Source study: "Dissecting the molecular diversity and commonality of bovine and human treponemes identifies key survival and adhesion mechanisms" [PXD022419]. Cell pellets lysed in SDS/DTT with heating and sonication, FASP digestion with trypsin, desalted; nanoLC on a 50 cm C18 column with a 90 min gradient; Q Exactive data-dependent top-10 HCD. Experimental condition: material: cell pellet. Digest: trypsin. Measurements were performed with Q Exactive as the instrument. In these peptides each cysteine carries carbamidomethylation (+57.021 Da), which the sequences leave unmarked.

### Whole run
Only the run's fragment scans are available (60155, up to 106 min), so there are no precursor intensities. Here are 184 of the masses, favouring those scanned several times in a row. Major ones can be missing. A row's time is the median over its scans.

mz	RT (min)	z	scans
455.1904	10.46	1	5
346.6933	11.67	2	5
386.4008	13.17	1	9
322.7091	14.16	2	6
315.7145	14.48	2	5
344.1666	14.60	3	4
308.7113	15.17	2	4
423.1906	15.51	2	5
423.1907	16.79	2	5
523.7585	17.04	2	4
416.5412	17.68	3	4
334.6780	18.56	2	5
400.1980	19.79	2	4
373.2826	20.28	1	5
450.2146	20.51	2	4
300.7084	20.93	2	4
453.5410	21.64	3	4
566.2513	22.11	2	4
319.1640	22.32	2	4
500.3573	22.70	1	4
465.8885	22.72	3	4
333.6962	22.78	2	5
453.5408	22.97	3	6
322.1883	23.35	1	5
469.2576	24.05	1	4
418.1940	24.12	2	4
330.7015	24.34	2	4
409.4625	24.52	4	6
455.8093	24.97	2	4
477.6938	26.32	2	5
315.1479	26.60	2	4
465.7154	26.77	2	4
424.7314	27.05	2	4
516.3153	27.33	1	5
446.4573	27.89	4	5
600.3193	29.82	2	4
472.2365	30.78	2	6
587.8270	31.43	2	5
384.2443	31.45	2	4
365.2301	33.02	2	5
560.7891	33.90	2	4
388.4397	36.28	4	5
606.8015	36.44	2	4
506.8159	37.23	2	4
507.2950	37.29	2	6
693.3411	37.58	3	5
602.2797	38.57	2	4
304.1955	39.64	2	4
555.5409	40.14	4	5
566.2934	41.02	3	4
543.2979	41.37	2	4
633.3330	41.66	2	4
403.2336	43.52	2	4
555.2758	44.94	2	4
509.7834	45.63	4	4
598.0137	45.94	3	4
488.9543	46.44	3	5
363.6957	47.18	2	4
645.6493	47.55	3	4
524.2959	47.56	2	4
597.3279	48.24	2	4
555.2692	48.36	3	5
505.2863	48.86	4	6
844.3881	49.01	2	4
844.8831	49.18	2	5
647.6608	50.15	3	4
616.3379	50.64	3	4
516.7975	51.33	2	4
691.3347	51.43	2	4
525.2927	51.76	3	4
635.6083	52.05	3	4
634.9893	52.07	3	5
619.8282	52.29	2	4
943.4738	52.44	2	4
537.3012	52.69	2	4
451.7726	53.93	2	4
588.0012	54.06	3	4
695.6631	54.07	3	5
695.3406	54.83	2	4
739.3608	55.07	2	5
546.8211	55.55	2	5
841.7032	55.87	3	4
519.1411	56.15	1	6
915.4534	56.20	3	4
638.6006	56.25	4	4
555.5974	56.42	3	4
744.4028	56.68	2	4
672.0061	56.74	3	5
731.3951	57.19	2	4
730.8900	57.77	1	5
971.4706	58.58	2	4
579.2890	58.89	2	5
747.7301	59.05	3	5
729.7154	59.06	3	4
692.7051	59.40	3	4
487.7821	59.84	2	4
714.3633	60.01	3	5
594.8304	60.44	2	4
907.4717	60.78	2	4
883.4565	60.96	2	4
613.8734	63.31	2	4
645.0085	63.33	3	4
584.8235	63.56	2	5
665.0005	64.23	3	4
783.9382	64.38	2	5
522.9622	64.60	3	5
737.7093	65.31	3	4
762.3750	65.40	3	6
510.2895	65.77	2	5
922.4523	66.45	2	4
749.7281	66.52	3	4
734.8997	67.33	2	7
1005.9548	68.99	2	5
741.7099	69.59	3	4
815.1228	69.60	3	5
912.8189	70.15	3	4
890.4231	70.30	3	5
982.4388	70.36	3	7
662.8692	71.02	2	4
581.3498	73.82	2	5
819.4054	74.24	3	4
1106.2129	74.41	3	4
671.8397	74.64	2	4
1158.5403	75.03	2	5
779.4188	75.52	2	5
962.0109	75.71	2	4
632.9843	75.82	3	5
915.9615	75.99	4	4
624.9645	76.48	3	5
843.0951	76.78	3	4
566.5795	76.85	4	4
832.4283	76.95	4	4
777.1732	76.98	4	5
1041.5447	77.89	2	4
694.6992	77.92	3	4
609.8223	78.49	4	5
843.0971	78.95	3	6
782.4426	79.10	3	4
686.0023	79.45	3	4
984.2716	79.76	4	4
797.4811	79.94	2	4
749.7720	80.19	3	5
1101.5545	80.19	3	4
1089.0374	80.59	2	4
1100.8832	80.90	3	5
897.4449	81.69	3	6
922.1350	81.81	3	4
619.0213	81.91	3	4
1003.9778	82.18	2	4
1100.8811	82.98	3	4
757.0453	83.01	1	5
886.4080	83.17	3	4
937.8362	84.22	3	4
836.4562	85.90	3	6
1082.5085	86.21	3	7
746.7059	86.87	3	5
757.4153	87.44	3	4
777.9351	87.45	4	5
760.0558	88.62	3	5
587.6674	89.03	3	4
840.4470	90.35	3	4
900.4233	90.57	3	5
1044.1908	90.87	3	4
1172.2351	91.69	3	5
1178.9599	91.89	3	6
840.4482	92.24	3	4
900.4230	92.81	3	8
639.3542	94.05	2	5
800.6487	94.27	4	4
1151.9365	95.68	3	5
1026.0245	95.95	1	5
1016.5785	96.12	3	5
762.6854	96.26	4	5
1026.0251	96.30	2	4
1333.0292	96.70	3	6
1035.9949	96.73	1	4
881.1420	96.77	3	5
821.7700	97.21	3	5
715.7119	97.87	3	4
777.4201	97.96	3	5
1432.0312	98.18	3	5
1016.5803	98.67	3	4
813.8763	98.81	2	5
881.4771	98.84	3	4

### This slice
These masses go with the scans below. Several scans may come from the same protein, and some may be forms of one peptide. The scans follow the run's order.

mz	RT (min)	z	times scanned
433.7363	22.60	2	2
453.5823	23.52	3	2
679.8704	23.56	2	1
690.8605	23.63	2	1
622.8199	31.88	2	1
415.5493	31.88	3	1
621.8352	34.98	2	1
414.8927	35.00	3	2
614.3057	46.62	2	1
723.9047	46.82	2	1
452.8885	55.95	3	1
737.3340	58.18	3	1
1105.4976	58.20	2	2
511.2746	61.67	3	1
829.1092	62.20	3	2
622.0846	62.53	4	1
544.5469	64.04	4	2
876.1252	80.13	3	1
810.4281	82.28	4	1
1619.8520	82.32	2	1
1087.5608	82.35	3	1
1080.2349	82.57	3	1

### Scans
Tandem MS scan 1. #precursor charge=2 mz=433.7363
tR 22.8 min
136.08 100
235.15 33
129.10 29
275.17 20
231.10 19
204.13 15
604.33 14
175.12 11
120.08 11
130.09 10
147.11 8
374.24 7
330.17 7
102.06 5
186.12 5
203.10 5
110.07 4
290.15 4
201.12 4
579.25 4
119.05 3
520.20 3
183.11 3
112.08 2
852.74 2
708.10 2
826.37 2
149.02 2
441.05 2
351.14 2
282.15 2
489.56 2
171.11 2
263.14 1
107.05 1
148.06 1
What it could be:
1) YVTEVAGK [99%]
From: 5'-nucleotidase, C-terminal domain protein (Modular protein) (FUT82_02800, A0A0B7GW18, Treponema phagedenis)
Peak labels: 147.11 (y1), 204.13 (y2), 275.17 (y3), 374.24 (y4), 604.33 (y6), 263.14 (b2), 129.10 (y1-18), 130.09 (y1-17), 186.12 (y2-18), 235.15 (a2), 171.11 (int(VA)), 183.11 (int(VT-18)), 201.12 (int(VT)), 203.10 (int(TE-28)), 231.10 (int(TE)), 330.17 (int(VTE)), 102.06 (immonium E), 136.08 (immonium Y)

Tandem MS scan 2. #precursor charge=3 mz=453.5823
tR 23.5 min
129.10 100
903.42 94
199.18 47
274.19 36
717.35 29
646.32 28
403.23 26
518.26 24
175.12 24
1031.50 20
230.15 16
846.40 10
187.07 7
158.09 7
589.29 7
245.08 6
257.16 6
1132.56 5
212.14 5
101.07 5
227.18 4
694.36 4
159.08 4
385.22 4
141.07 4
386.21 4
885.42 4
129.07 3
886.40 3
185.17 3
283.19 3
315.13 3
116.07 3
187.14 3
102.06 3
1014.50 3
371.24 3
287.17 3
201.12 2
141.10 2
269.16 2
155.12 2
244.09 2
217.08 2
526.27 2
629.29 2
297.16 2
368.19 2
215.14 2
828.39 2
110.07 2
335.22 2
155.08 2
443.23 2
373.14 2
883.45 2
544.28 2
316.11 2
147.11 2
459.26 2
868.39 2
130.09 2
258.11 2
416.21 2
What it could be:
1) LITKGEAGADEVR [99%]
From: 5'-nucleotidase, C-terminal domain protein (Modular protein) (FUT82_02800, A0A0B7GW18, Treponema phagedenis)
Peak labels: 175.12 (y1), 274.19 (y2), 403.23 (y3), 518.26 (y4), 589.29 (y5), 646.32 (y6), 717.35 (y7), 846.40 (y8), 903.42 (y9), 1031.50 (y10), 1132.56 (y11), 227.18 (b2), 158.09 (y1-17), 257.16 (y2-17), 385.22 (y3-18), 386.21 (y3-17), 629.29 (y6-17), 828.39 (y8-18), 885.42 (y9-18), 1014.50 (y10-17), 199.18 (a2), 101.07 (int(AG-28)), 129.07 (int(AG)), 159.08 (int(GE-28)), 187.07 (int(GE)), 187.14 (int(IT-28)), 212.14 (int(TK-18)), 215.14 (int(IT)), 217.08 (int(DE-28)), 230.15 (int(TK)), 244.09 (int(GAD)), 245.08 (int(DE)), 258.11 (int(GEA)), 269.16 (int(TKG-18)), 287.17 (int(TKG)), 315.13 (int(GEAG)), 316.11 (int(ADE)), 373.14 (int(GADE)), 416.21 (int(TKGE)), 102.06 (immonium E)

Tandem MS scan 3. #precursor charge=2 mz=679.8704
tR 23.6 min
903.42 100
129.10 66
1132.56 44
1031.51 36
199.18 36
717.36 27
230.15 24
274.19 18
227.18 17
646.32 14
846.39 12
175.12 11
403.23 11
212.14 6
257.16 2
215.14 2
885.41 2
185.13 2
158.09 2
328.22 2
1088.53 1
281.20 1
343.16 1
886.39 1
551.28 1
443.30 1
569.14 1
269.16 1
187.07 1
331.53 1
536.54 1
The same neutral mass as scan 2, in a different charge state and at about the same time. The peaks in common include that scan's y2, y3, y6, y7, y8, y9, y10 and y11.
What it could be:
1) LITKGEAGADEVR [99%]
From: 5'-nucleotidase, C-terminal domain protein (Modular protein) (FUT82_02800, A0A0B7GW18, Treponema phagedenis)
Peak labels: 175.12 (y1), 274.19 (y2), 403.23 (y3), 646.32 (y6), 717.36 (y7), 846.39 (y8), 903.42 (y9), 1031.51 (y10), 1132.56 (y11), 227.18 (b2), 328.22 (b3), 158.09 (y1-17), 257.16 (y2-17), 885.41 (y9-18), 886.39 (y9-17), 199.18 (a2), 187.07 (int(GE)), 212.14 (int(TK-18)), 215.14 (int(IT)), 230.15 (int(TK))

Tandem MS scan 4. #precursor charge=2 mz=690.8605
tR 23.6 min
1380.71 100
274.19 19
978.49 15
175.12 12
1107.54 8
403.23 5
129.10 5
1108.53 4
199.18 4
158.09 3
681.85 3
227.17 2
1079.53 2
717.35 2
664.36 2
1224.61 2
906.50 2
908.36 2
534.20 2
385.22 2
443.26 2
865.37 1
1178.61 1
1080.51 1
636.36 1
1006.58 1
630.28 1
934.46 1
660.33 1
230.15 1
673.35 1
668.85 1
What it could be:
1) LITKGEAGADEVR plus a sodium ion in place of a proton (+21.982 Da), site not determined [40%]
2) another sequence or form [60%]
From: 5'-nucleotidase, C-terminal domain protein (Modular protein) (FUT82_02800, A0A0B7GW18, Treponema phagedenis), if the peptide is right
Peak labels: 175.12 (y1), 274.19 (y2), 403.23 (y3), 717.35 (y7), 227.17 (b2), 664.36 (b6), 978.49 (b10), 1107.54 (b11), 158.09 (y1-17), 385.22 (y3-18), 908.36 (y9-17), 199.18 (a2), 1079.53 (a11), 681.85 (p-18^2), 1380.71 (p)

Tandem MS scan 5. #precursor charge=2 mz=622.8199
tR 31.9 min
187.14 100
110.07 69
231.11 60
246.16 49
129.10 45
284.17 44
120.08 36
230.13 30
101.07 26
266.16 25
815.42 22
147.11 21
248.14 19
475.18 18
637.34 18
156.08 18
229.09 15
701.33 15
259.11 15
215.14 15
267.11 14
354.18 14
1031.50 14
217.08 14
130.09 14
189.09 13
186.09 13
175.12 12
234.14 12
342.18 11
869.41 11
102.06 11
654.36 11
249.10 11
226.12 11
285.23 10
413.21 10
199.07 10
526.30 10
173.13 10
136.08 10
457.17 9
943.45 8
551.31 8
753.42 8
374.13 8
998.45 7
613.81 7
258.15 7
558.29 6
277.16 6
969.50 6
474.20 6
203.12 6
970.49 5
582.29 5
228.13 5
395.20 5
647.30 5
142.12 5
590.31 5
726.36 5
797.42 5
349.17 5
What it could be:
1) QFDTVQLEHK [99%]
From: 5'-nucleotidase, C-terminal domain protein (Modular protein) (FUT82_02800, A0A0B7GW18, Treponema phagedenis)
Peak labels: 147.11 (y1), 284.17 (y2), 413.21 (y3), 526.30 (y4), 654.36 (y5), 969.50 (y8), 129.10 (y1-18), 130.09 (y1-17), 266.16 (y2-18), 395.20 (y3-18), 637.34 (y5-17), 259.11 (b2-17), 374.13 (b3-17), 474.20 (b4-18), 475.18 (b4-17), 701.33 (b6-18), 943.45 (b8-18), 101.07 (a1), 248.14 (a2), 613.81 (p-18^2), 102.06 (immonium E), 110.07 (immonium H), 120.08 (immonium F)
Likely interfering peptide: TIDTPQQLDSK, 2+, precursor 623.32. Ions: 215.14 (b2), 234.14 (y2), 349.17 (y3), 590.31 (y5), 815.42 (y7), 1031.50 (y9)

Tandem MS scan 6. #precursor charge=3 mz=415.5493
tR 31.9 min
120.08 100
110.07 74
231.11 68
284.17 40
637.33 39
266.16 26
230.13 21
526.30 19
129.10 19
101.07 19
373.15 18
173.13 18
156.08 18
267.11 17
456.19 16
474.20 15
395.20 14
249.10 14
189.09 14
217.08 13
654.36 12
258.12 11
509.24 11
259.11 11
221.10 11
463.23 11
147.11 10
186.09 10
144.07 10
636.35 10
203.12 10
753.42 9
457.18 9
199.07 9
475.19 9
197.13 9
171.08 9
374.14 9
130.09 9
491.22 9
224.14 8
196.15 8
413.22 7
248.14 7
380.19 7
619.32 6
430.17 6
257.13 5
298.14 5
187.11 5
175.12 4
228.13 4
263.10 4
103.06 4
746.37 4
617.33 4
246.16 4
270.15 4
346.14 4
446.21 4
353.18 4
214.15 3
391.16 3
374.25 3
The same neutral mass as scan 5, at another charge and at about the same time. Recurring here: that scan's y1, y2, y3, y4 and y5.
What it could be:
1) QFDTVQLEHK [99%]
From: 5'-nucleotidase, C-terminal domain protein (Modular protein) (FUT82_02800, A0A0B7GW18, Treponema phagedenis)
Peak labels: 147.11 (y1), 284.17 (y2), 413.22 (y3), 526.30 (y4), 654.36 (y5), 753.42 (y6), 391.16 (b3), 129.10 (y1-18), 130.09 (y1-17), 266.16 (y2-18), 395.20 (y3-18), 636.35 (y5-18), 637.33 (y5-17), 258.12 (b2-18), 259.11 (b2-17), 373.15 (b3-18), 374.14 (b3-17), 474.20 (b4-18), 475.19 (b4-17), 248.14 (a2), 189.09 (int(DT-28)), 199.07 (int(DT-18)), 217.08 (int(DT)), 228.13 (int(VQ)), 249.10 (int(EH-18)), 263.10 (int(FD)), 267.11 (int(EH)), 380.19 (int(LEH)), 110.07 (immonium H), 120.08 (immonium F)

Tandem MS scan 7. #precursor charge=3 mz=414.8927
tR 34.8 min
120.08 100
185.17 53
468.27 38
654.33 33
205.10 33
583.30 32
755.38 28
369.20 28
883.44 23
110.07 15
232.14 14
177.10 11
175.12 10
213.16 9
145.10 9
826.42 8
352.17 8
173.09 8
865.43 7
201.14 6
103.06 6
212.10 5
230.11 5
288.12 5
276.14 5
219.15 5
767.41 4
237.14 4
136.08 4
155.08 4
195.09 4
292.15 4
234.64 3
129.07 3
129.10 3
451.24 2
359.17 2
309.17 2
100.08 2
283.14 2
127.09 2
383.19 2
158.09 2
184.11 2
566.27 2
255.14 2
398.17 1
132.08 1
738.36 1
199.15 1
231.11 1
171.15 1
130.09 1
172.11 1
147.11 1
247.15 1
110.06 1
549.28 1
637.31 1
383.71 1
What it could be:
1) LVFGATADVHGR [99%]
From: 5'-nucleotidase, C-terminal domain protein (Modular protein) (FUT82_02800, A0A0B7GW18, Treponema phagedenis)
Peak labels: 175.12 (y1), 232.14 (y2), 369.20 (y3), 468.27 (y4), 234.64 (y4^2), 583.30 (y5), 292.15 (y5^2), 654.33 (y6), 755.38 (y7), 826.42 (y8), 883.44 (y9), 213.16 (b2), 158.09 (y1-17), 352.17 (y3-17), 451.24 (y4-17), 566.27 (y5-17), 637.31 (y6-17), 865.43 (y9-18), 185.17 (a2), 129.07 (int(GA)), 145.10 (int(AT-28)), 155.08 (int(AT-18)), 173.09 (int(AT)), 177.10 (int(FG-28)), 195.09 (int(HG)), 205.10 (int(FG)), 212.10 (int(GAT-18)), 219.15 (int(VF-28)), 230.11 (int(GAT)), 237.14 (int(VH)), 247.15 (int(VF)), 276.14 (int(FGA)), 288.12 (int(TAD)), 110.07 (immonium H), 120.08 (immonium F)

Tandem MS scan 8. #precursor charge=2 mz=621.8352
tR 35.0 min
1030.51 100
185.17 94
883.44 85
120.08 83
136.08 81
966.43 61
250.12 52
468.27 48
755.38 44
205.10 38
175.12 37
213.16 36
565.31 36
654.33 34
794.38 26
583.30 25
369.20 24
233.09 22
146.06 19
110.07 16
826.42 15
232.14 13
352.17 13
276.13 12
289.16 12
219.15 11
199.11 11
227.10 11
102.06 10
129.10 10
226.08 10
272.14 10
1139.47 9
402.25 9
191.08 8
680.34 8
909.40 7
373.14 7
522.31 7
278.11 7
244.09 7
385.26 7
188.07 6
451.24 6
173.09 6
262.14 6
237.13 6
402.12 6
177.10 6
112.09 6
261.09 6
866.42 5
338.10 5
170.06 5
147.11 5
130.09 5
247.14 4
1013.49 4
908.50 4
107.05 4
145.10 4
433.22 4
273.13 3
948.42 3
The same neutral mass as scan 7, at another charge and at about the same time. The peaks in common include that scan's y2, y3, y4, y5, y6, y7, y8 and y9.
What it could be:
1) LVFGATADVHGR [99%]
From: 5'-nucleotidase, C-terminal domain protein (Modular protein) (FUT82_02800, A0A0B7GW18, Treponema phagedenis)
Peak labels: 175.12 (y1), 232.14 (y2), 369.20 (y3), 468.27 (y4), 583.30 (y5), 654.33 (y6), 755.38 (y7), 826.42 (y8), 883.44 (y9), 1030.51 (y10), 213.16 (b2), 352.17 (y3-17), 451.24 (y4-17), 866.42 (y9-17), 433.22 (y9-18^2), 1013.49 (y10-17), 185.17 (a2), 145.10 (int(AT-28)), 173.09 (int(AT)), 177.10 (int(FG-28)), 205.10 (int(FG)), 219.15 (int(VF-28)), 237.13 (int(VH)), 247.14 (int(VF)), 276.13 (int(FGA)), 110.07 (immonium H), 112.09 (immonium R-17), 120.08 (immonium F)
Likely interfering peptide: NYGDNDYLNR, 2+, precursor 622.27. Ions: 278.11 (b2), 289.16 (y2), 402.25 (y3), 565.31 (y4), 680.34 (y5), 794.38 (y6), 966.43 (y8)

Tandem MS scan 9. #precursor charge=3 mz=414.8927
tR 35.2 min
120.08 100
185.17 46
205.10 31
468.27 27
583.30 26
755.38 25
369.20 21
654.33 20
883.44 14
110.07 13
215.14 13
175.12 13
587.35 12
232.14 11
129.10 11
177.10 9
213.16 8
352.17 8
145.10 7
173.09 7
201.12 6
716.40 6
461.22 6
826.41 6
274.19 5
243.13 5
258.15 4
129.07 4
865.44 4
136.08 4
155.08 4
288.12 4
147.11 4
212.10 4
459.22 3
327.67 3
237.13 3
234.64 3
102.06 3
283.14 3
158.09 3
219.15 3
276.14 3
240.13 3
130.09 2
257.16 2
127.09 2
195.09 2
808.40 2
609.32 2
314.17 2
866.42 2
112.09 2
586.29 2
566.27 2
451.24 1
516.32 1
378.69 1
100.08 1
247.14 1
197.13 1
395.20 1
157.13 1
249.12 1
Same precursor as scan 7 and at about the same time. Recurring here: scan 7's y3, y4, y4^2, y5, y6, y7, y8 and y9.
What it could be:
1) LVFGATADVHGR [99%]
From: 5'-nucleotidase, C-terminal domain protein (Modular protein) (FUT82_02800, A0A0B7GW18, Treponema phagedenis)
Peak labels: 175.12 (y1), 232.14 (y2), 369.20 (y3), 468.27 (y4), 234.64 (y4^2), 583.30 (y5), 654.33 (y6), 327.67 (y6^2), 755.38 (y7), 826.41 (y8), 883.44 (y9), 213.16 (b2), 158.09 (y1-17), 352.17 (y3-17), 451.24 (y4-17), 566.27 (y5-17), 283.14 (y5-18^2), 808.40 (y8-18), 865.44 (y9-18), 866.42 (y9-17), 185.17 (a2), 129.07 (int(GA)), 145.10 (int(AT-28)), 155.08 (int(AT-18)), 173.09 (int(AT)), 177.10 (int(FG-28)), 195.09 (int(HG)), 205.10 (int(FG)), 219.15 (int(VF-28)), 237.13 (int(VH)), 247.14 (int(VF)), 276.14 (int(FGA)), 288.12 (int(TAD)), 110.07 (immonium H), 112.09 (immonium R-17), 120.08 (immonium F)

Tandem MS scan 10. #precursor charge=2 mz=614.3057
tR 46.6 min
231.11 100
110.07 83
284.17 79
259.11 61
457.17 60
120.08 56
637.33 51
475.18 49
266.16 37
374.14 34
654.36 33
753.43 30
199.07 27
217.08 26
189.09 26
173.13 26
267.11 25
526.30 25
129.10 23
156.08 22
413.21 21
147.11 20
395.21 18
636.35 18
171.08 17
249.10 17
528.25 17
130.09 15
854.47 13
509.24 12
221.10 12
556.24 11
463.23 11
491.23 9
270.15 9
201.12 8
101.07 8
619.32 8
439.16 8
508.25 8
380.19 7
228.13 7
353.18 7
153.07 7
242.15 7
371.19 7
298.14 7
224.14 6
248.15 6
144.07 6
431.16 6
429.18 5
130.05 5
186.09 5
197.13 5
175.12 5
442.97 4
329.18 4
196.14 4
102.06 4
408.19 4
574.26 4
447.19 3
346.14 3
Relative to scan 5, this peptide measures about 17.03 Da lighter. Shared peaks include that scan's y1, y2, y3, y4 and y5.
What it could be:
1) (pyro)-QFDTVQLEHK [99%]
From: 5'-nucleotidase, C-terminal domain protein (Modular protein) (FUT82_02800, A0A0B7GW18, Treponema phagedenis)
Peak labels: 147.11 (y1), 284.17 (y2), 413.21 (y3), 526.30 (y4), 654.36 (y5), 753.43 (y6), 854.47 (y7), 259.11 (b2), 374.14 (b3), 475.18 (b4), 574.26 (b5), 129.10 (y1-18), 130.09 (y1-17), 266.16 (y2-18), 395.21 (y3-18), 636.35 (y5-18), 637.33 (y5-17), 457.17 (b4-18), 556.24 (b5-18), 231.11 (a2), 346.14 (a3), 447.19 (a4), 173.13 (int(TV-28)), 189.09 (int(DT-28)), 199.07 (int(DT-18)), 201.12 (int(TV)), 217.08 (int(DT)), 228.13 (int(VQ)), 242.15 (int(QL)), 249.10 (int(EH-18)), 267.11 (int(EH)), 329.18 (int(TVQ)), 353.18 (int(QLE-18)), 371.19 (int(QLE)), 380.19 (int(LEH)), 508.25 (int(QLEH)), 101.07 (immonium Q), 102.06 (immonium E), 110.07 (immonium H), 120.08 (immonium F)

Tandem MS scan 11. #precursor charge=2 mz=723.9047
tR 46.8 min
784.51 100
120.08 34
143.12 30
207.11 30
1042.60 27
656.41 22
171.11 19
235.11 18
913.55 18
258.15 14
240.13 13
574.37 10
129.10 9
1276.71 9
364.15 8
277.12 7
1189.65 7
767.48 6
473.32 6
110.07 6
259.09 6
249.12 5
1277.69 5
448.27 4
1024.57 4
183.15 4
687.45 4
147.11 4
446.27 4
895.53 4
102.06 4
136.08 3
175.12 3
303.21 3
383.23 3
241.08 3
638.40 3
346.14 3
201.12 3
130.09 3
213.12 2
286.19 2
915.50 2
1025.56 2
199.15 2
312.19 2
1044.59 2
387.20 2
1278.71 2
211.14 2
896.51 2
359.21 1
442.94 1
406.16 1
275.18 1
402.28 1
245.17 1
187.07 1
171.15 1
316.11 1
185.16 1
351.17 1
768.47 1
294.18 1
What it could be:
1) GLSFEEPLTAVRK [99%]
From: 5'-nucleotidase, C-terminal domain protein (Modular protein) (FUT82_02800, A0A0B7GW18, Treponema phagedenis)
Peak labels: 147.11 (y1), 303.21 (y2), 402.28 (y3), 473.32 (y4), 574.37 (y5), 687.45 (y6), 784.51 (y7), 913.55 (y8), 1042.60 (y9), 1189.65 (y10), 1276.71 (y11), 171.11 (b2), 258.15 (b3), 129.10 (y1-18), 130.09 (y1-17), 286.19 (y2-17), 767.48 (y7-17), 895.53 (y8-18), 896.51 (y8-17), 448.27 (y8-18^2), 1024.57 (y9-18), 1025.56 (y9-17), 240.13 (b3-18), 387.20 (b4-18), 143.12 (a2), 183.15 (int(PL-28)), 201.12 (int(LS)), 207.11 (int(SF-28)), 211.14 (int(PL)), 235.11 (int(SF)), 241.08 (int(EE-18)), 249.12 (int(FE-28)), 259.09 (int(EE)), 277.12 (int(FE)), 294.18 (int(PLT-18)), 312.19 (int(PLT)), 346.14 (int(SFE-18)), 364.15 (int(SFE)), 383.23 (int(PLTA)), 406.16 (int(FEE)), 638.40 (int(PLTAVR)), 102.06 (immonium E), 120.08 (immonium F)

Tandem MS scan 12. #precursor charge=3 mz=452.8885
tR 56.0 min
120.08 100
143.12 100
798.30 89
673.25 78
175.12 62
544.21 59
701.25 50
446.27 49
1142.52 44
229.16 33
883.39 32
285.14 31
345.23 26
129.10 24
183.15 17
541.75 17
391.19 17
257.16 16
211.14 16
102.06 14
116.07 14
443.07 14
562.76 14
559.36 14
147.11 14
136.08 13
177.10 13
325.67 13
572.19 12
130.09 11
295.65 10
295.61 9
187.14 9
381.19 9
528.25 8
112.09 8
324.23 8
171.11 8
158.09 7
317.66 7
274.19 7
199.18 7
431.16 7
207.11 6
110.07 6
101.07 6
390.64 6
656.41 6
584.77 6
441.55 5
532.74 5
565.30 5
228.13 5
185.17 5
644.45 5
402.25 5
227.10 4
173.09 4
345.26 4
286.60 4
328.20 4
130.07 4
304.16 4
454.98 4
What it could be:
1) GLSFEEPLTAVR plus a calcium ion in place of two protons (+37.947 Da), site not determined [90%]
From: 5'-nucleotidase, C-terminal domain protein (Modular protein) (FUT82_02800, A0A0B7GW18, Treponema phagedenis)
Peak labels: 175.12 (y1), 274.19 (y2), 345.23 (y3), 446.27 (y4), 559.36 (y5), 656.41 (y6), 171.11 (b2), 701.25 (b6), 798.30 (b7), 158.09 (y1-17), 257.16 (y2-17), 328.20 (y3-17), 541.75 (y9-17^2), 584.77 (y10-18^2), 143.12 (a2), 673.25 (a6), 173.09 (int(TA)), 183.15 (int(PL-28)), 211.14 (int(PL)), 227.10 (int(EP)), 102.06 (immonium E), 112.09 (immonium R-17), 120.08 (immonium F)

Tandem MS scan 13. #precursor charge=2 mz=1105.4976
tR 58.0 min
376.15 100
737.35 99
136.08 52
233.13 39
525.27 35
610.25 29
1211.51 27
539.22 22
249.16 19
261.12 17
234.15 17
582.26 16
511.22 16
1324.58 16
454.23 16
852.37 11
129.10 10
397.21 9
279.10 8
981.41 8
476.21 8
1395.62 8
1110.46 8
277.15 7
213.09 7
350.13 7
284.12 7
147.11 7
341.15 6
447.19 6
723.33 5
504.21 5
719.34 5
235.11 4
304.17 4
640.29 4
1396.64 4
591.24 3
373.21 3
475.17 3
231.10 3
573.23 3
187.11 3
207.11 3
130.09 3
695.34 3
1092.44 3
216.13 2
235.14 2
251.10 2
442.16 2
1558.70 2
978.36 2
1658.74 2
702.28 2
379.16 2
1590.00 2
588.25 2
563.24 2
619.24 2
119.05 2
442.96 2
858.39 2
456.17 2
What it could be:
1) LYPYDYAITEEDPDAGYSK [99%]
From: 5'-nucleotidase, C-terminal domain protein (Modular protein) (FUT82_02800, A0A0B7GW18, Treponema phagedenis)
Peak labels: 147.11 (y1), 234.15 (y2), 397.21 (y3), 454.23 (y4), 525.27 (y5), 640.29 (y6), 737.35 (y7), 852.37 (y8), 981.41 (y9), 1110.46 (y10), 1211.51 (y11), 1324.58 (y12), 1395.62 (y13), 1558.70 (y14), 277.15 (b2), 129.10 (y1-18), 130.09 (y1-17), 216.13 (y2-18), 719.34 (y7-18), 1092.44 (y10-18), 249.16 (a2), 207.11 (int(YA-28)), 213.09 (int(DP)), 231.10 (int(TE)), 233.13 (int(YP-28)), 235.11 (int(YA)), 251.10 (int(YS)), 261.12 (int(YP)), 279.10 (int(YD)), 284.12 (int(PDA)), 341.15 (int(PDAG)), 350.13 (int(DYA)), 376.15 (int(PYD)), 442.16 (int(YDY)), 475.17 (int(TEED)), 504.21 (int(PDAGY)), 539.22 (int(YPYD)), 591.24 (int(PDAGYS)), 610.25 (int(PYDYA)), 723.33 (int(PYDYAI)), 136.08 (immonium Y)

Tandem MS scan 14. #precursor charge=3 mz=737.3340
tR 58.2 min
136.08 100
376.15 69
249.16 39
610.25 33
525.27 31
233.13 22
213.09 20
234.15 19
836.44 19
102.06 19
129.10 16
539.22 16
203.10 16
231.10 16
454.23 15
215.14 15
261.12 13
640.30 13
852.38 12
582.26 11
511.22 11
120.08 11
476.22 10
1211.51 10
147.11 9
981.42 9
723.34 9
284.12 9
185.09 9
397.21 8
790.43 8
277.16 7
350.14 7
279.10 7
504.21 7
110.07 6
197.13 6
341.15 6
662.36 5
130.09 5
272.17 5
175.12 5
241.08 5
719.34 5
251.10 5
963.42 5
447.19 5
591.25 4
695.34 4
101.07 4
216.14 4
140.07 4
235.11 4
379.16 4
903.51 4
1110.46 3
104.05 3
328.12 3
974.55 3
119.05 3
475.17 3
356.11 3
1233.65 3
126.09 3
Same neutral mass as scan 13, at another charge and at about the same time. Shared peaks include that scan's y3, y4, y5, y6, y8, y9, y10 and y11.
What it could be:
1) LYPYDYAITEEDPDAGYSK [98%]
From: 5'-nucleotidase, C-terminal domain protein (Modular protein) (FUT82_02800, A0A0B7GW18, Treponema phagedenis)
Peak labels: 147.11 (y1), 234.15 (y2), 397.21 (y3), 454.23 (y4), 525.27 (y5), 640.30 (y6), 852.38 (y8), 981.42 (y9), 1110.46 (y10), 1211.51 (y11), 277.16 (b2), 129.10 (y1-18), 130.09 (y1-17), 216.14 (y2-18), 719.34 (y7-18), 249.16 (a2), 284.12 (int(PDA)), 328.12 (int(DPD)), 341.15 (int(PDAG)), 350.14 (int(DYA)), 376.15 (int(PYD)), 379.16 (int(AGYS)), 475.17 (int(TEED)), 504.21 (int(PDAGY)), 539.22 (int(YPYD)), 591.25 (int(PDAGYS)), 610.25 (int(PYDYA)), 723.34 (int(PYDYAI)), 102.06 (immonium E), 136.08 (immonium Y)

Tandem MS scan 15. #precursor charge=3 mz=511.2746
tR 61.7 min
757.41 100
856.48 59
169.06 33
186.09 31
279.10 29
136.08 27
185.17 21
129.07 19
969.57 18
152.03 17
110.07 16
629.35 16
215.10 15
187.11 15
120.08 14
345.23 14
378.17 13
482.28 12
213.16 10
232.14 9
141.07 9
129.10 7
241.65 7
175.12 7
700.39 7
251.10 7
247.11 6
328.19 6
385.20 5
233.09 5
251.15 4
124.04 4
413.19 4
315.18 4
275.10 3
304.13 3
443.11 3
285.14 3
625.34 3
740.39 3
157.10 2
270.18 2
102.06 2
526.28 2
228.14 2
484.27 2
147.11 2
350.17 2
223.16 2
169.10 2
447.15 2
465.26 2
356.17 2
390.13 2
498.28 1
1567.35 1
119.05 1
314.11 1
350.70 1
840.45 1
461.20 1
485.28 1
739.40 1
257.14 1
What it could be:
1) GQYDVLVGAFHLGR [99%]
From: 5'-nucleotidase, C-terminal domain protein (Modular protein) (FUT82_02800, A0A0B7GW18, Treponema phagedenis)
Peak labels: 175.12 (y1), 232.14 (y2), 345.23 (y3), 482.28 (y4), 241.65 (y4^2), 629.35 (y5), 315.18 (y5^2), 700.39 (y6), 350.70 (y6^2), 757.41 (y7), 856.48 (y8), 969.57 (y9), 485.28 (y9^2), 186.09 (b2), 465.26 (y4-17), 740.39 (y7-17), 169.06 (b2-17), 447.15 (b4-17), 129.07 (int(GA)), 129.10 (int(VG-28)), 157.10 (int(VG)), 185.17 (int(VL-28)), 187.11 (int(DV-28)), 213.16 (int(VL)), 215.10 (int(DV)), 223.16 (int(HL-28)), 228.14 (int(VGA)), 251.10 (int(YD-28)), 251.15 (int(HL)), 257.14 (int(FH-28)), 270.18 (int(LVG)), 279.10 (int(YD)), 285.14 (int(FH)), 328.19 (int(DVL)), 356.17 (int(AFH)), 378.17 (int(YDV)), 413.19 (int(GAFH)), 110.07 (immonium H), 120.08 (immonium F), 136.08 (immonium Y)

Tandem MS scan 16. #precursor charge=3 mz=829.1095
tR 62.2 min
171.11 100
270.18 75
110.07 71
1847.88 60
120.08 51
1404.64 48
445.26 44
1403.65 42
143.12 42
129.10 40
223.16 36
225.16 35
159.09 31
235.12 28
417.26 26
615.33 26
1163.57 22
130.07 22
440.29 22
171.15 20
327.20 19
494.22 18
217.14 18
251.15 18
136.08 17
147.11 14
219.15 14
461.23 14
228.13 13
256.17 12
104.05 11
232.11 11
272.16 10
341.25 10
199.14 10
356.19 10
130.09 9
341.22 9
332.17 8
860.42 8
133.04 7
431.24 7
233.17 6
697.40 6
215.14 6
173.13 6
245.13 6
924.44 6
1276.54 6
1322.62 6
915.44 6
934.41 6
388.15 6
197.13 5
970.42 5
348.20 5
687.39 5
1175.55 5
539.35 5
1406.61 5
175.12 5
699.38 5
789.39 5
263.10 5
What it could be:
1) VAVVGLVPPHIPMWEASSPSHFK [99%]
From: 5'-nucleotidase, C-terminal domain protein (Modular protein) (FUT82_02800, A0A0B7GW18, Treponema phagedenis)
Peak labels: 147.11 (y1), 431.24 (y3), 615.33 (y5), 789.39 (y7), 860.42 (y8), 1175.55 (y10), 1403.65 (y12), 1847.88 (y16), 924.44 (y16^2), 171.11 (b2), 270.18 (b3), 539.35 (b6), 129.10 (y1-18), 130.09 (y1-17), 915.44 (y16-18^2), 143.12 (a2), 171.15 (int(VV-28)), 197.13 (int(VP)), 199.14 (int(VV)), 223.16 (int(HI-28)), 235.12 (int(PH)), 251.15 (int(HI)), 256.17 (int(VVG)), 327.20 (int(AVVG)), 332.17 (int(PPH)), 348.20 (int(PHI)), 445.26 (int(PPHI)), 104.05 (immonium M), 110.07 (immonium H), 120.08 (immonium F), 159.09 (immonium W), 1404.64 (y12+i)

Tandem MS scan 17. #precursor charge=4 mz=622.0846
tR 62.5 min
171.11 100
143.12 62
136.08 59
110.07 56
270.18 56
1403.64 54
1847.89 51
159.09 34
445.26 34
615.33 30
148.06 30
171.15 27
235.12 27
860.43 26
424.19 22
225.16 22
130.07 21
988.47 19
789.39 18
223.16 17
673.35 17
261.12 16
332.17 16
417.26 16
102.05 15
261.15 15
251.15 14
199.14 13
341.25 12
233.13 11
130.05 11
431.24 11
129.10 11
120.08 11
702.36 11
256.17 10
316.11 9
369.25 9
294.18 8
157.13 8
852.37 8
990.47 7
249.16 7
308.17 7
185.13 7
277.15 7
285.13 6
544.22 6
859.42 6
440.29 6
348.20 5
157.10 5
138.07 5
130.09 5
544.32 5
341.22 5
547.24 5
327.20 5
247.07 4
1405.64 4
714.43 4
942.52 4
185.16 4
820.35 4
The same neutral mass as scan 16, in a different charge state and at about the same time. The peaks in common include that scan's b2, b3, y3, y5, y7, y8, y12 and y16.
What it could be:
1) VAVVGLVPPHIPMWEASSPSHFK [99%]
From: 5'-nucleotidase, C-terminal domain protein (Modular protein) (FUT82_02800, A0A0B7GW18, Treponema phagedenis)
Peak labels: 294.18 (y2), 431.24 (y3), 615.33 (y5), 308.17 (y5^2), 702.36 (y6), 789.39 (y7), 860.43 (y8), 1403.64 (y12), 1847.89 (y16), 171.11 (b2), 270.18 (b3), 369.25 (b4), 129.10 (y1-18), 130.09 (y1-17), 277.15 (y2-17), 143.12 (a2), 341.25 (a4), 157.10 (int(VG)), 171.15 (int(VV-28)), 199.14 (int(VV)), 223.16 (int(HI-28)), 235.12 (int(PH)), 251.15 (int(HI)), 256.17 (int(VVG)), 285.13 (int(HF)), 327.20 (int(AVVG)), 332.17 (int(PPH)), 348.20 (int(PHI)), 445.26 (int(PPHI)), 673.35 (int(PPHIPM)), 102.05 (immonium E), 110.07 (immonium H), 120.08 (immonium F), 159.09 (immonium W)

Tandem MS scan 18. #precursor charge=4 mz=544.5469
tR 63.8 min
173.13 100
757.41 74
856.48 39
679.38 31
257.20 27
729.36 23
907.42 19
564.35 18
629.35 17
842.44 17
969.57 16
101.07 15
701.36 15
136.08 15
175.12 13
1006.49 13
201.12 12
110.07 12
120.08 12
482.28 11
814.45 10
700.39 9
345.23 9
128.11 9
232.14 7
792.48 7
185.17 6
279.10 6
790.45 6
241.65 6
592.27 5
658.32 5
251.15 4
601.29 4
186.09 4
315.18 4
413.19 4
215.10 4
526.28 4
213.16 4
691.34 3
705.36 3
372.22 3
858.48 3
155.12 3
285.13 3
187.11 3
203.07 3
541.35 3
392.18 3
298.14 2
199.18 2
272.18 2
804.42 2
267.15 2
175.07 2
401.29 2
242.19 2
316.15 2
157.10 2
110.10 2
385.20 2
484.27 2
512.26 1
Against scan 15, this peptide measures about 643.36 Da heavier. Recurring here: scan 15's y4, y4^2, y5, y5^2, y6, y7, y8 and y9.
What it could be:
1) TVDSLKGQYDVLVGAFHLGR [99%]
From: 5'-nucleotidase, C-terminal domain protein (Modular protein) (FUT82_02800, A0A0B7GW18, Treponema phagedenis)
Peak labels: 175.12 (y1), 232.14 (y2), 345.23 (y3), 482.28 (y4), 241.65 (y4^2), 629.35 (y5), 315.18 (y5^2), 700.39 (y6), 757.41 (y7), 856.48 (y8), 969.57 (y9), 201.12 (b2), 316.15 (b3), 298.14 (b3-18), 173.13 (a2), 157.10 (int(VG)), 175.07 (int(DS-28)), 185.17 (int(VL-28)), 186.09 (int(GQ)), 187.11 (int(VD-28)), 203.07 (int(DS)), 213.16 (int(VL)), 215.10 (int(VD)), 242.19 (int(LK)), 251.15 (int(HL)), 279.10 (int(YD)), 285.13 (int(FH)), 413.19 (int(GAFH)), 101.07 (immonium Q), 110.07 (immonium H), 120.08 (immonium F), 136.08 (immonium Y)
Likely interfering peptide: TVREDGALIDYLLR, 3+, precursor 545.30. Ions: 401.29 (y3), 564.35 (y4), 601.29 (b5), 679.38 (y5), 729.36 (b7), 842.44 (b8)

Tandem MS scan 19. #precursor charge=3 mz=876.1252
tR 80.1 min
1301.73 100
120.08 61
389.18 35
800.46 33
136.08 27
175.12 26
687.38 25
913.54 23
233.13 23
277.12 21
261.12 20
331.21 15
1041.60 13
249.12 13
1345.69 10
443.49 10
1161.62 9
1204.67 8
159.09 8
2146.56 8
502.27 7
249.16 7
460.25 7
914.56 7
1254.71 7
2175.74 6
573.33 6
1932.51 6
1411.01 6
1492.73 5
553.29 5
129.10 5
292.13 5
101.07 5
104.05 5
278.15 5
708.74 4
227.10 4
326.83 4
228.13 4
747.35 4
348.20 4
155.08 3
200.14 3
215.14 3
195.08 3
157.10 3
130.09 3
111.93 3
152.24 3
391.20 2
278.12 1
What it could be:
1) IYNTADNSSFVLPYQLLNIEGVR [99%]
From: 5'-nucleotidase, C-terminal domain protein (Modular protein) (FUT82_02800, A0A0B7GW18, Treponema phagedenis)
Peak labels: 175.12 (y1), 331.21 (y3), 460.25 (y4), 573.33 (y5), 687.38 (y6), 800.46 (y7), 913.54 (y8), 1041.60 (y9), 1204.67 (y10), 1301.73 (y11), 391.20 (b3), 249.16 (a2), 129.10 (int(GV-28)), 157.10 (int(GV)), 200.14 (int(LN-28)), 228.13 (int(LN)), 233.13 (int(PY-28)), 261.12 (int(PY)), 292.13 (int(YQ)), 389.18 (int(PYQ)), 502.27 (int(LPYQ)), 101.07 (immonium Q), 120.08 (immonium F), 136.08 (immonium Y)

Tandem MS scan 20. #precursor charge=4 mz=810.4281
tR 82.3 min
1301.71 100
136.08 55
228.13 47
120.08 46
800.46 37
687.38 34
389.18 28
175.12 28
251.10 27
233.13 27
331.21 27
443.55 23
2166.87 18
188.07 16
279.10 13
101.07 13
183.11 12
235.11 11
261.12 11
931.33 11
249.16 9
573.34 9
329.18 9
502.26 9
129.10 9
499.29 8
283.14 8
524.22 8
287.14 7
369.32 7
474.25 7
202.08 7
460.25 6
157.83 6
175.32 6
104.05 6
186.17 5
Compared with scan 19, this peptide measures about 612.33 Da heavier. Recurring here: scan 19's y1, y3, y4, y5, y6 and y7.
What it could be:
1) GAVVTANIYNTADNSSFVLPYQLLNIEGVR [90%]
From: 5'-nucleotidase, C-terminal domain protein (Modular protein) (FUT82_02800, A0A0B7GW18, Treponema phagedenis)
Peak labels: 175.12 (y1), 331.21 (y3), 460.25 (y4), 573.34 (y5), 687.38 (y6), 800.46 (y7), 228.13 (b3), 499.29 (b6), 101.07 (a2), 202.08 (int(NS)), 233.13 (int(PY-28)), 235.11 (int(SF)), 261.12 (int(PY)), 287.14 (int(TAN)), 389.18 (int(PYQ)), 502.26 (int(LPYQ)), 120.08 (immonium F), 136.08 (immonium Y)

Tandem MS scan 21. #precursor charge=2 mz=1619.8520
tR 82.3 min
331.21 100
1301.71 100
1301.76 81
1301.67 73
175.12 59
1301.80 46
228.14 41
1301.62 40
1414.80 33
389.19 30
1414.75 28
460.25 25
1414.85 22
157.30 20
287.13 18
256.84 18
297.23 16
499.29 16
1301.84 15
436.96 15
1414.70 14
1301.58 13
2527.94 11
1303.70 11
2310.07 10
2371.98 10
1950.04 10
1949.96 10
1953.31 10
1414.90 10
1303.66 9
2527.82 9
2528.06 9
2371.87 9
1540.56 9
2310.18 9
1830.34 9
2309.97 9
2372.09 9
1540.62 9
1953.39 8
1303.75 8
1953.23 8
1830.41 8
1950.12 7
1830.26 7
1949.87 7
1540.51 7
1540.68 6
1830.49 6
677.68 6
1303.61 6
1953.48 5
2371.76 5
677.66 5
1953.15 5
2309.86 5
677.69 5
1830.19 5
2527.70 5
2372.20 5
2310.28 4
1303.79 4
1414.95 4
The same neutral mass as scan 20, at another charge and at about the same time. Recurring here: scan 20's b3, b6, y1, y3 and y4.
What it could be:
1) GAVVTANIYNTADNSSFVLPYQLLNIEGVR [60%]
2) another sequence or form [40%]
From: 5'-nucleotidase, C-terminal domain protein (Modular protein) (FUT82_02800, A0A0B7GW18, Treponema phagedenis), if the peptide is right
Peak labels: 175.12 (y1), 331.21 (y3), 460.25 (y4), 1301.71 (y11), 1414.80 (y12), 228.14 (b3), 499.29 (b6), 287.13 (int(TAN))

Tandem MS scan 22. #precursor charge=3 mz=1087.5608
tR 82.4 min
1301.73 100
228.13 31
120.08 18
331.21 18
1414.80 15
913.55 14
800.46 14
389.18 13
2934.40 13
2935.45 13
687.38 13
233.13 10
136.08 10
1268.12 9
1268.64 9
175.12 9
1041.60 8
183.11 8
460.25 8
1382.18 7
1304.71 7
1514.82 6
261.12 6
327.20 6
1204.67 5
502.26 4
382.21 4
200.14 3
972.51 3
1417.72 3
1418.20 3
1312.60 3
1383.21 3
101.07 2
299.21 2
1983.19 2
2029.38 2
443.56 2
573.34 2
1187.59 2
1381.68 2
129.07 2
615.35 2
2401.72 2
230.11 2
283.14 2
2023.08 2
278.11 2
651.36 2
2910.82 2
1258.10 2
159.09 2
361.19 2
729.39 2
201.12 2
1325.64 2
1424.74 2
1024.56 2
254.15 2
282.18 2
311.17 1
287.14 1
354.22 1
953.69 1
Against scan 20, the neutral mass is about 21.98 Da heavier. Shared peaks include scan 20's b3, y1, y3, y4, y5, y6 and y7.
What it could be:
1) GAVVTANIYNTADNSSFVLPYQLLNIEGVR, carrying a sodium ion in place of a proton (+21.982 Da) at an undetermined site [90%]
From: 5'-nucleotidase, C-terminal domain protein (Modular protein) (FUT82_02800, A0A0B7GW18, Treponema phagedenis)
Peak labels: 175.12 (y1), 331.21 (y3), 460.25 (y4), 573.34 (y5), 687.38 (y6), 800.46 (y7), 913.55 (y8), 1041.60 (y9), 1204.67 (y10), 1301.73 (y11), 651.36 (y11^2), 1414.80 (y12), 1268.12 (y22^2), 1381.68 (y24^2), 129.07 (b2), 228.13 (b3), 327.20 (b4), 1312.60 (b13), 1024.56 (y9-17), 101.07 (a2), 200.14 (a3), 299.21 (a4), 183.11 (int(VT-18)), 201.12 (int(VT)), 233.13 (int(PY-28)), 261.12 (int(PY)), 278.11 (int(YN)), 287.14 (int(TAN)), 389.18 (int(PYQ)), 502.26 (int(LPYQ)), 615.35 (int(PYQLL)), 729.39 (int(PYQLLN)), 120.08 (immonium F), 136.08 (immonium Y)

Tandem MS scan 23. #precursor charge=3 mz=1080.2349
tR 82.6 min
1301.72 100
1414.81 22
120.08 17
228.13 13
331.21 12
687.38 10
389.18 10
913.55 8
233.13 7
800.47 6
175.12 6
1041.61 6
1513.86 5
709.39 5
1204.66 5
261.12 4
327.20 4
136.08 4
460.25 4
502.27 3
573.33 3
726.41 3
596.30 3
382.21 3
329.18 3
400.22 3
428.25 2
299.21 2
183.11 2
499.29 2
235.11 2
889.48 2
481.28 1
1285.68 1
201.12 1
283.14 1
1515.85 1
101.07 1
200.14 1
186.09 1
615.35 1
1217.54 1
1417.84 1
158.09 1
The same neutral mass as scan 20, in a different charge state and at about the same time. The peaks in common include scan 20's b3, b6, y1, y3, y4, y5, y6 and y7.
What it could be:
1) GAVVTANIYNTADNSSFVLPYQLLNIEGVR [99%]
From: 5'-nucleotidase, C-terminal domain protein (Modular protein) (FUT82_02800, A0A0B7GW18, Treponema phagedenis)
Peak labels: 175.12 (y1), 331.21 (y3), 460.25 (y4), 573.33 (y5), 687.38 (y6), 800.47 (y7), 913.55 (y8), 1041.61 (y9), 1204.66 (y10), 1301.72 (y11), 1414.81 (y12), 228.13 (b3), 327.20 (b4), 428.25 (b5), 499.29 (b6), 726.41 (b8), 889.48 (b9), 158.09 (y1-17), 481.28 (b6-18), 596.30 (b7-17), 709.39 (b8-17), 101.07 (a2), 200.14 (a3), 299.21 (a4), 183.11 (int(VT-18)), 186.09 (int(AN)), 201.12 (int(VT)), 233.13 (int(PY-28)), 235.11 (int(SF)), 261.12 (int(PY)), 389.18 (int(PYQ)), 400.22 (int(TANI)), 502.27 (int(LPYQ)), 615.35 (int(PYQLL)), 120.08 (immonium F), 136.08 (immonium Y)

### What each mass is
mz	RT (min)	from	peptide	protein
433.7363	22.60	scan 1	YVTEVAGK	5'-nucleotidase, C-terminal domain protein (Modular protein) (A0A0B7GW18)
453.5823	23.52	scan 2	LITKGEAGADEVR	5'-nucleotidase, C-terminal domain protein (Modular protein) (A0A0B7GW18)
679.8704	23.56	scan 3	LITKGEAGADEVR	5'-nucleotidase, C-terminal domain protein (Modular protein) (A0A0B7GW18)
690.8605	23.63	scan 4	LITKGEAGADEVR with a sodium ion in place of a proton (+21.982 Da); the site is not settled (only a guess)	5'-nucleotidase, C-terminal domain protein (Modular protein) (A0A0B7GW18), if the peptide is right
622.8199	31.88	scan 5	QFDTVQLEHK	5'-nucleotidase, C-terminal domain protein (Modular protein) (A0A0B7GW18)
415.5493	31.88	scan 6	QFDTVQLEHK	5'-nucleotidase, C-terminal domain protein (Modular protein) (A0A0B7GW18)
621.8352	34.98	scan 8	LVFGATADVHGR	5'-nucleotidase, C-terminal domain protein (Modular protein) (A0A0B7GW18)
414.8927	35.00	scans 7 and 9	LVFGATADVHGR	5'-nucleotidase, C-terminal domain protein (Modular protein) (A0A0B7GW18)
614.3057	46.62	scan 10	(pyro)-QFDTVQLEHK	5'-nucleotidase, C-terminal domain protein (Modular protein) (A0A0B7GW18)
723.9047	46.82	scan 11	GLSFEEPLTAVRK	5'-nucleotidase, C-terminal domain protein (Modular protein) (A0A0B7GW18)
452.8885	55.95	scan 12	GLSFEEPLTAVR and a calcium ion in place of two protons (+37.947 Da), position not fixed by the fragments	5'-nucleotidase, C-terminal domain protein (Modular protein) (A0A0B7GW18)
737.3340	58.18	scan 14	LYPYDYAITEEDPDAGYSK	5'-nucleotidase, C-terminal domain protein (Modular protein) (A0A0B7GW18)
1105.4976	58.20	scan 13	LYPYDYAITEEDPDAGYSK	5'-nucleotidase, C-terminal domain protein (Modular protein) (A0A0B7GW18)
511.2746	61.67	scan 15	GQYDVLVGAFHLGR	5'-nucleotidase, C-terminal domain protein (Modular protein) (A0A0B7GW18)
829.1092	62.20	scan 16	VAVVGLVPPHIPMWEASSPSHFK	5'-nucleotidase, C-terminal domain protein (Modular protein) (A0A0B7GW18)
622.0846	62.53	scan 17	VAVVGLVPPHIPMWEASSPSHFK	5'-nucleotidase, C-terminal domain protein (Modular protein) (A0A0B7GW18)
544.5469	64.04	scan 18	TVDSLKGQYDVLVGAFHLGR	5'-nucleotidase, C-terminal domain protein (Modular protein) (A0A0B7GW18)
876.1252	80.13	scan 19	IYNTADNSSFVLPYQLLNIEGVR	5'-nucleotidase, C-terminal domain protein (Modular protein) (A0A0B7GW18)
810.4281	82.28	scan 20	GAVVTANIYNTADNSSFVLPYQLLNIEGVR	5'-nucleotidase, C-terminal domain protein (Modular protein) (A0A0B7GW18)
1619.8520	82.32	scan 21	GAVVTANIYNTADNSSFVLPYQLLNIEGVR (uncertain)	5'-nucleotidase, C-terminal domain protein (Modular protein) (A0A0B7GW18), if the peptide is right
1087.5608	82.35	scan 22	GAVVTANIYNTADNSSFVLPYQLLNIEGVR plus a sodium ion in place of a proton (+21.982 Da), site not determined	5'-nucleotidase, C-terminal domain protein (Modular protein) (A0A0B7GW18)
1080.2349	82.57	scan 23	GAVVTANIYNTADNSSFVLPYQLLNIEGVR	5'-nucleotidase, C-terminal domain protein (Modular protein) (A0A0B7GW18)

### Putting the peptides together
- Scans 1, 2, 3, 5, 6, 7, 8, 9, 10, 11, 12, 13, 14, 15, 16, 17, 18, 19, 20, 22 and 23: 12 peptides of 5'-nucleotidase, C-terminal domain protein (Modular protein) (FUT82_02800, A0A0B7GW18, Treponema phagedenis). These scans cover residues 42-95, 170-255 and 287-294 of its 629 residues. Scans 4 and 21 may belong here too.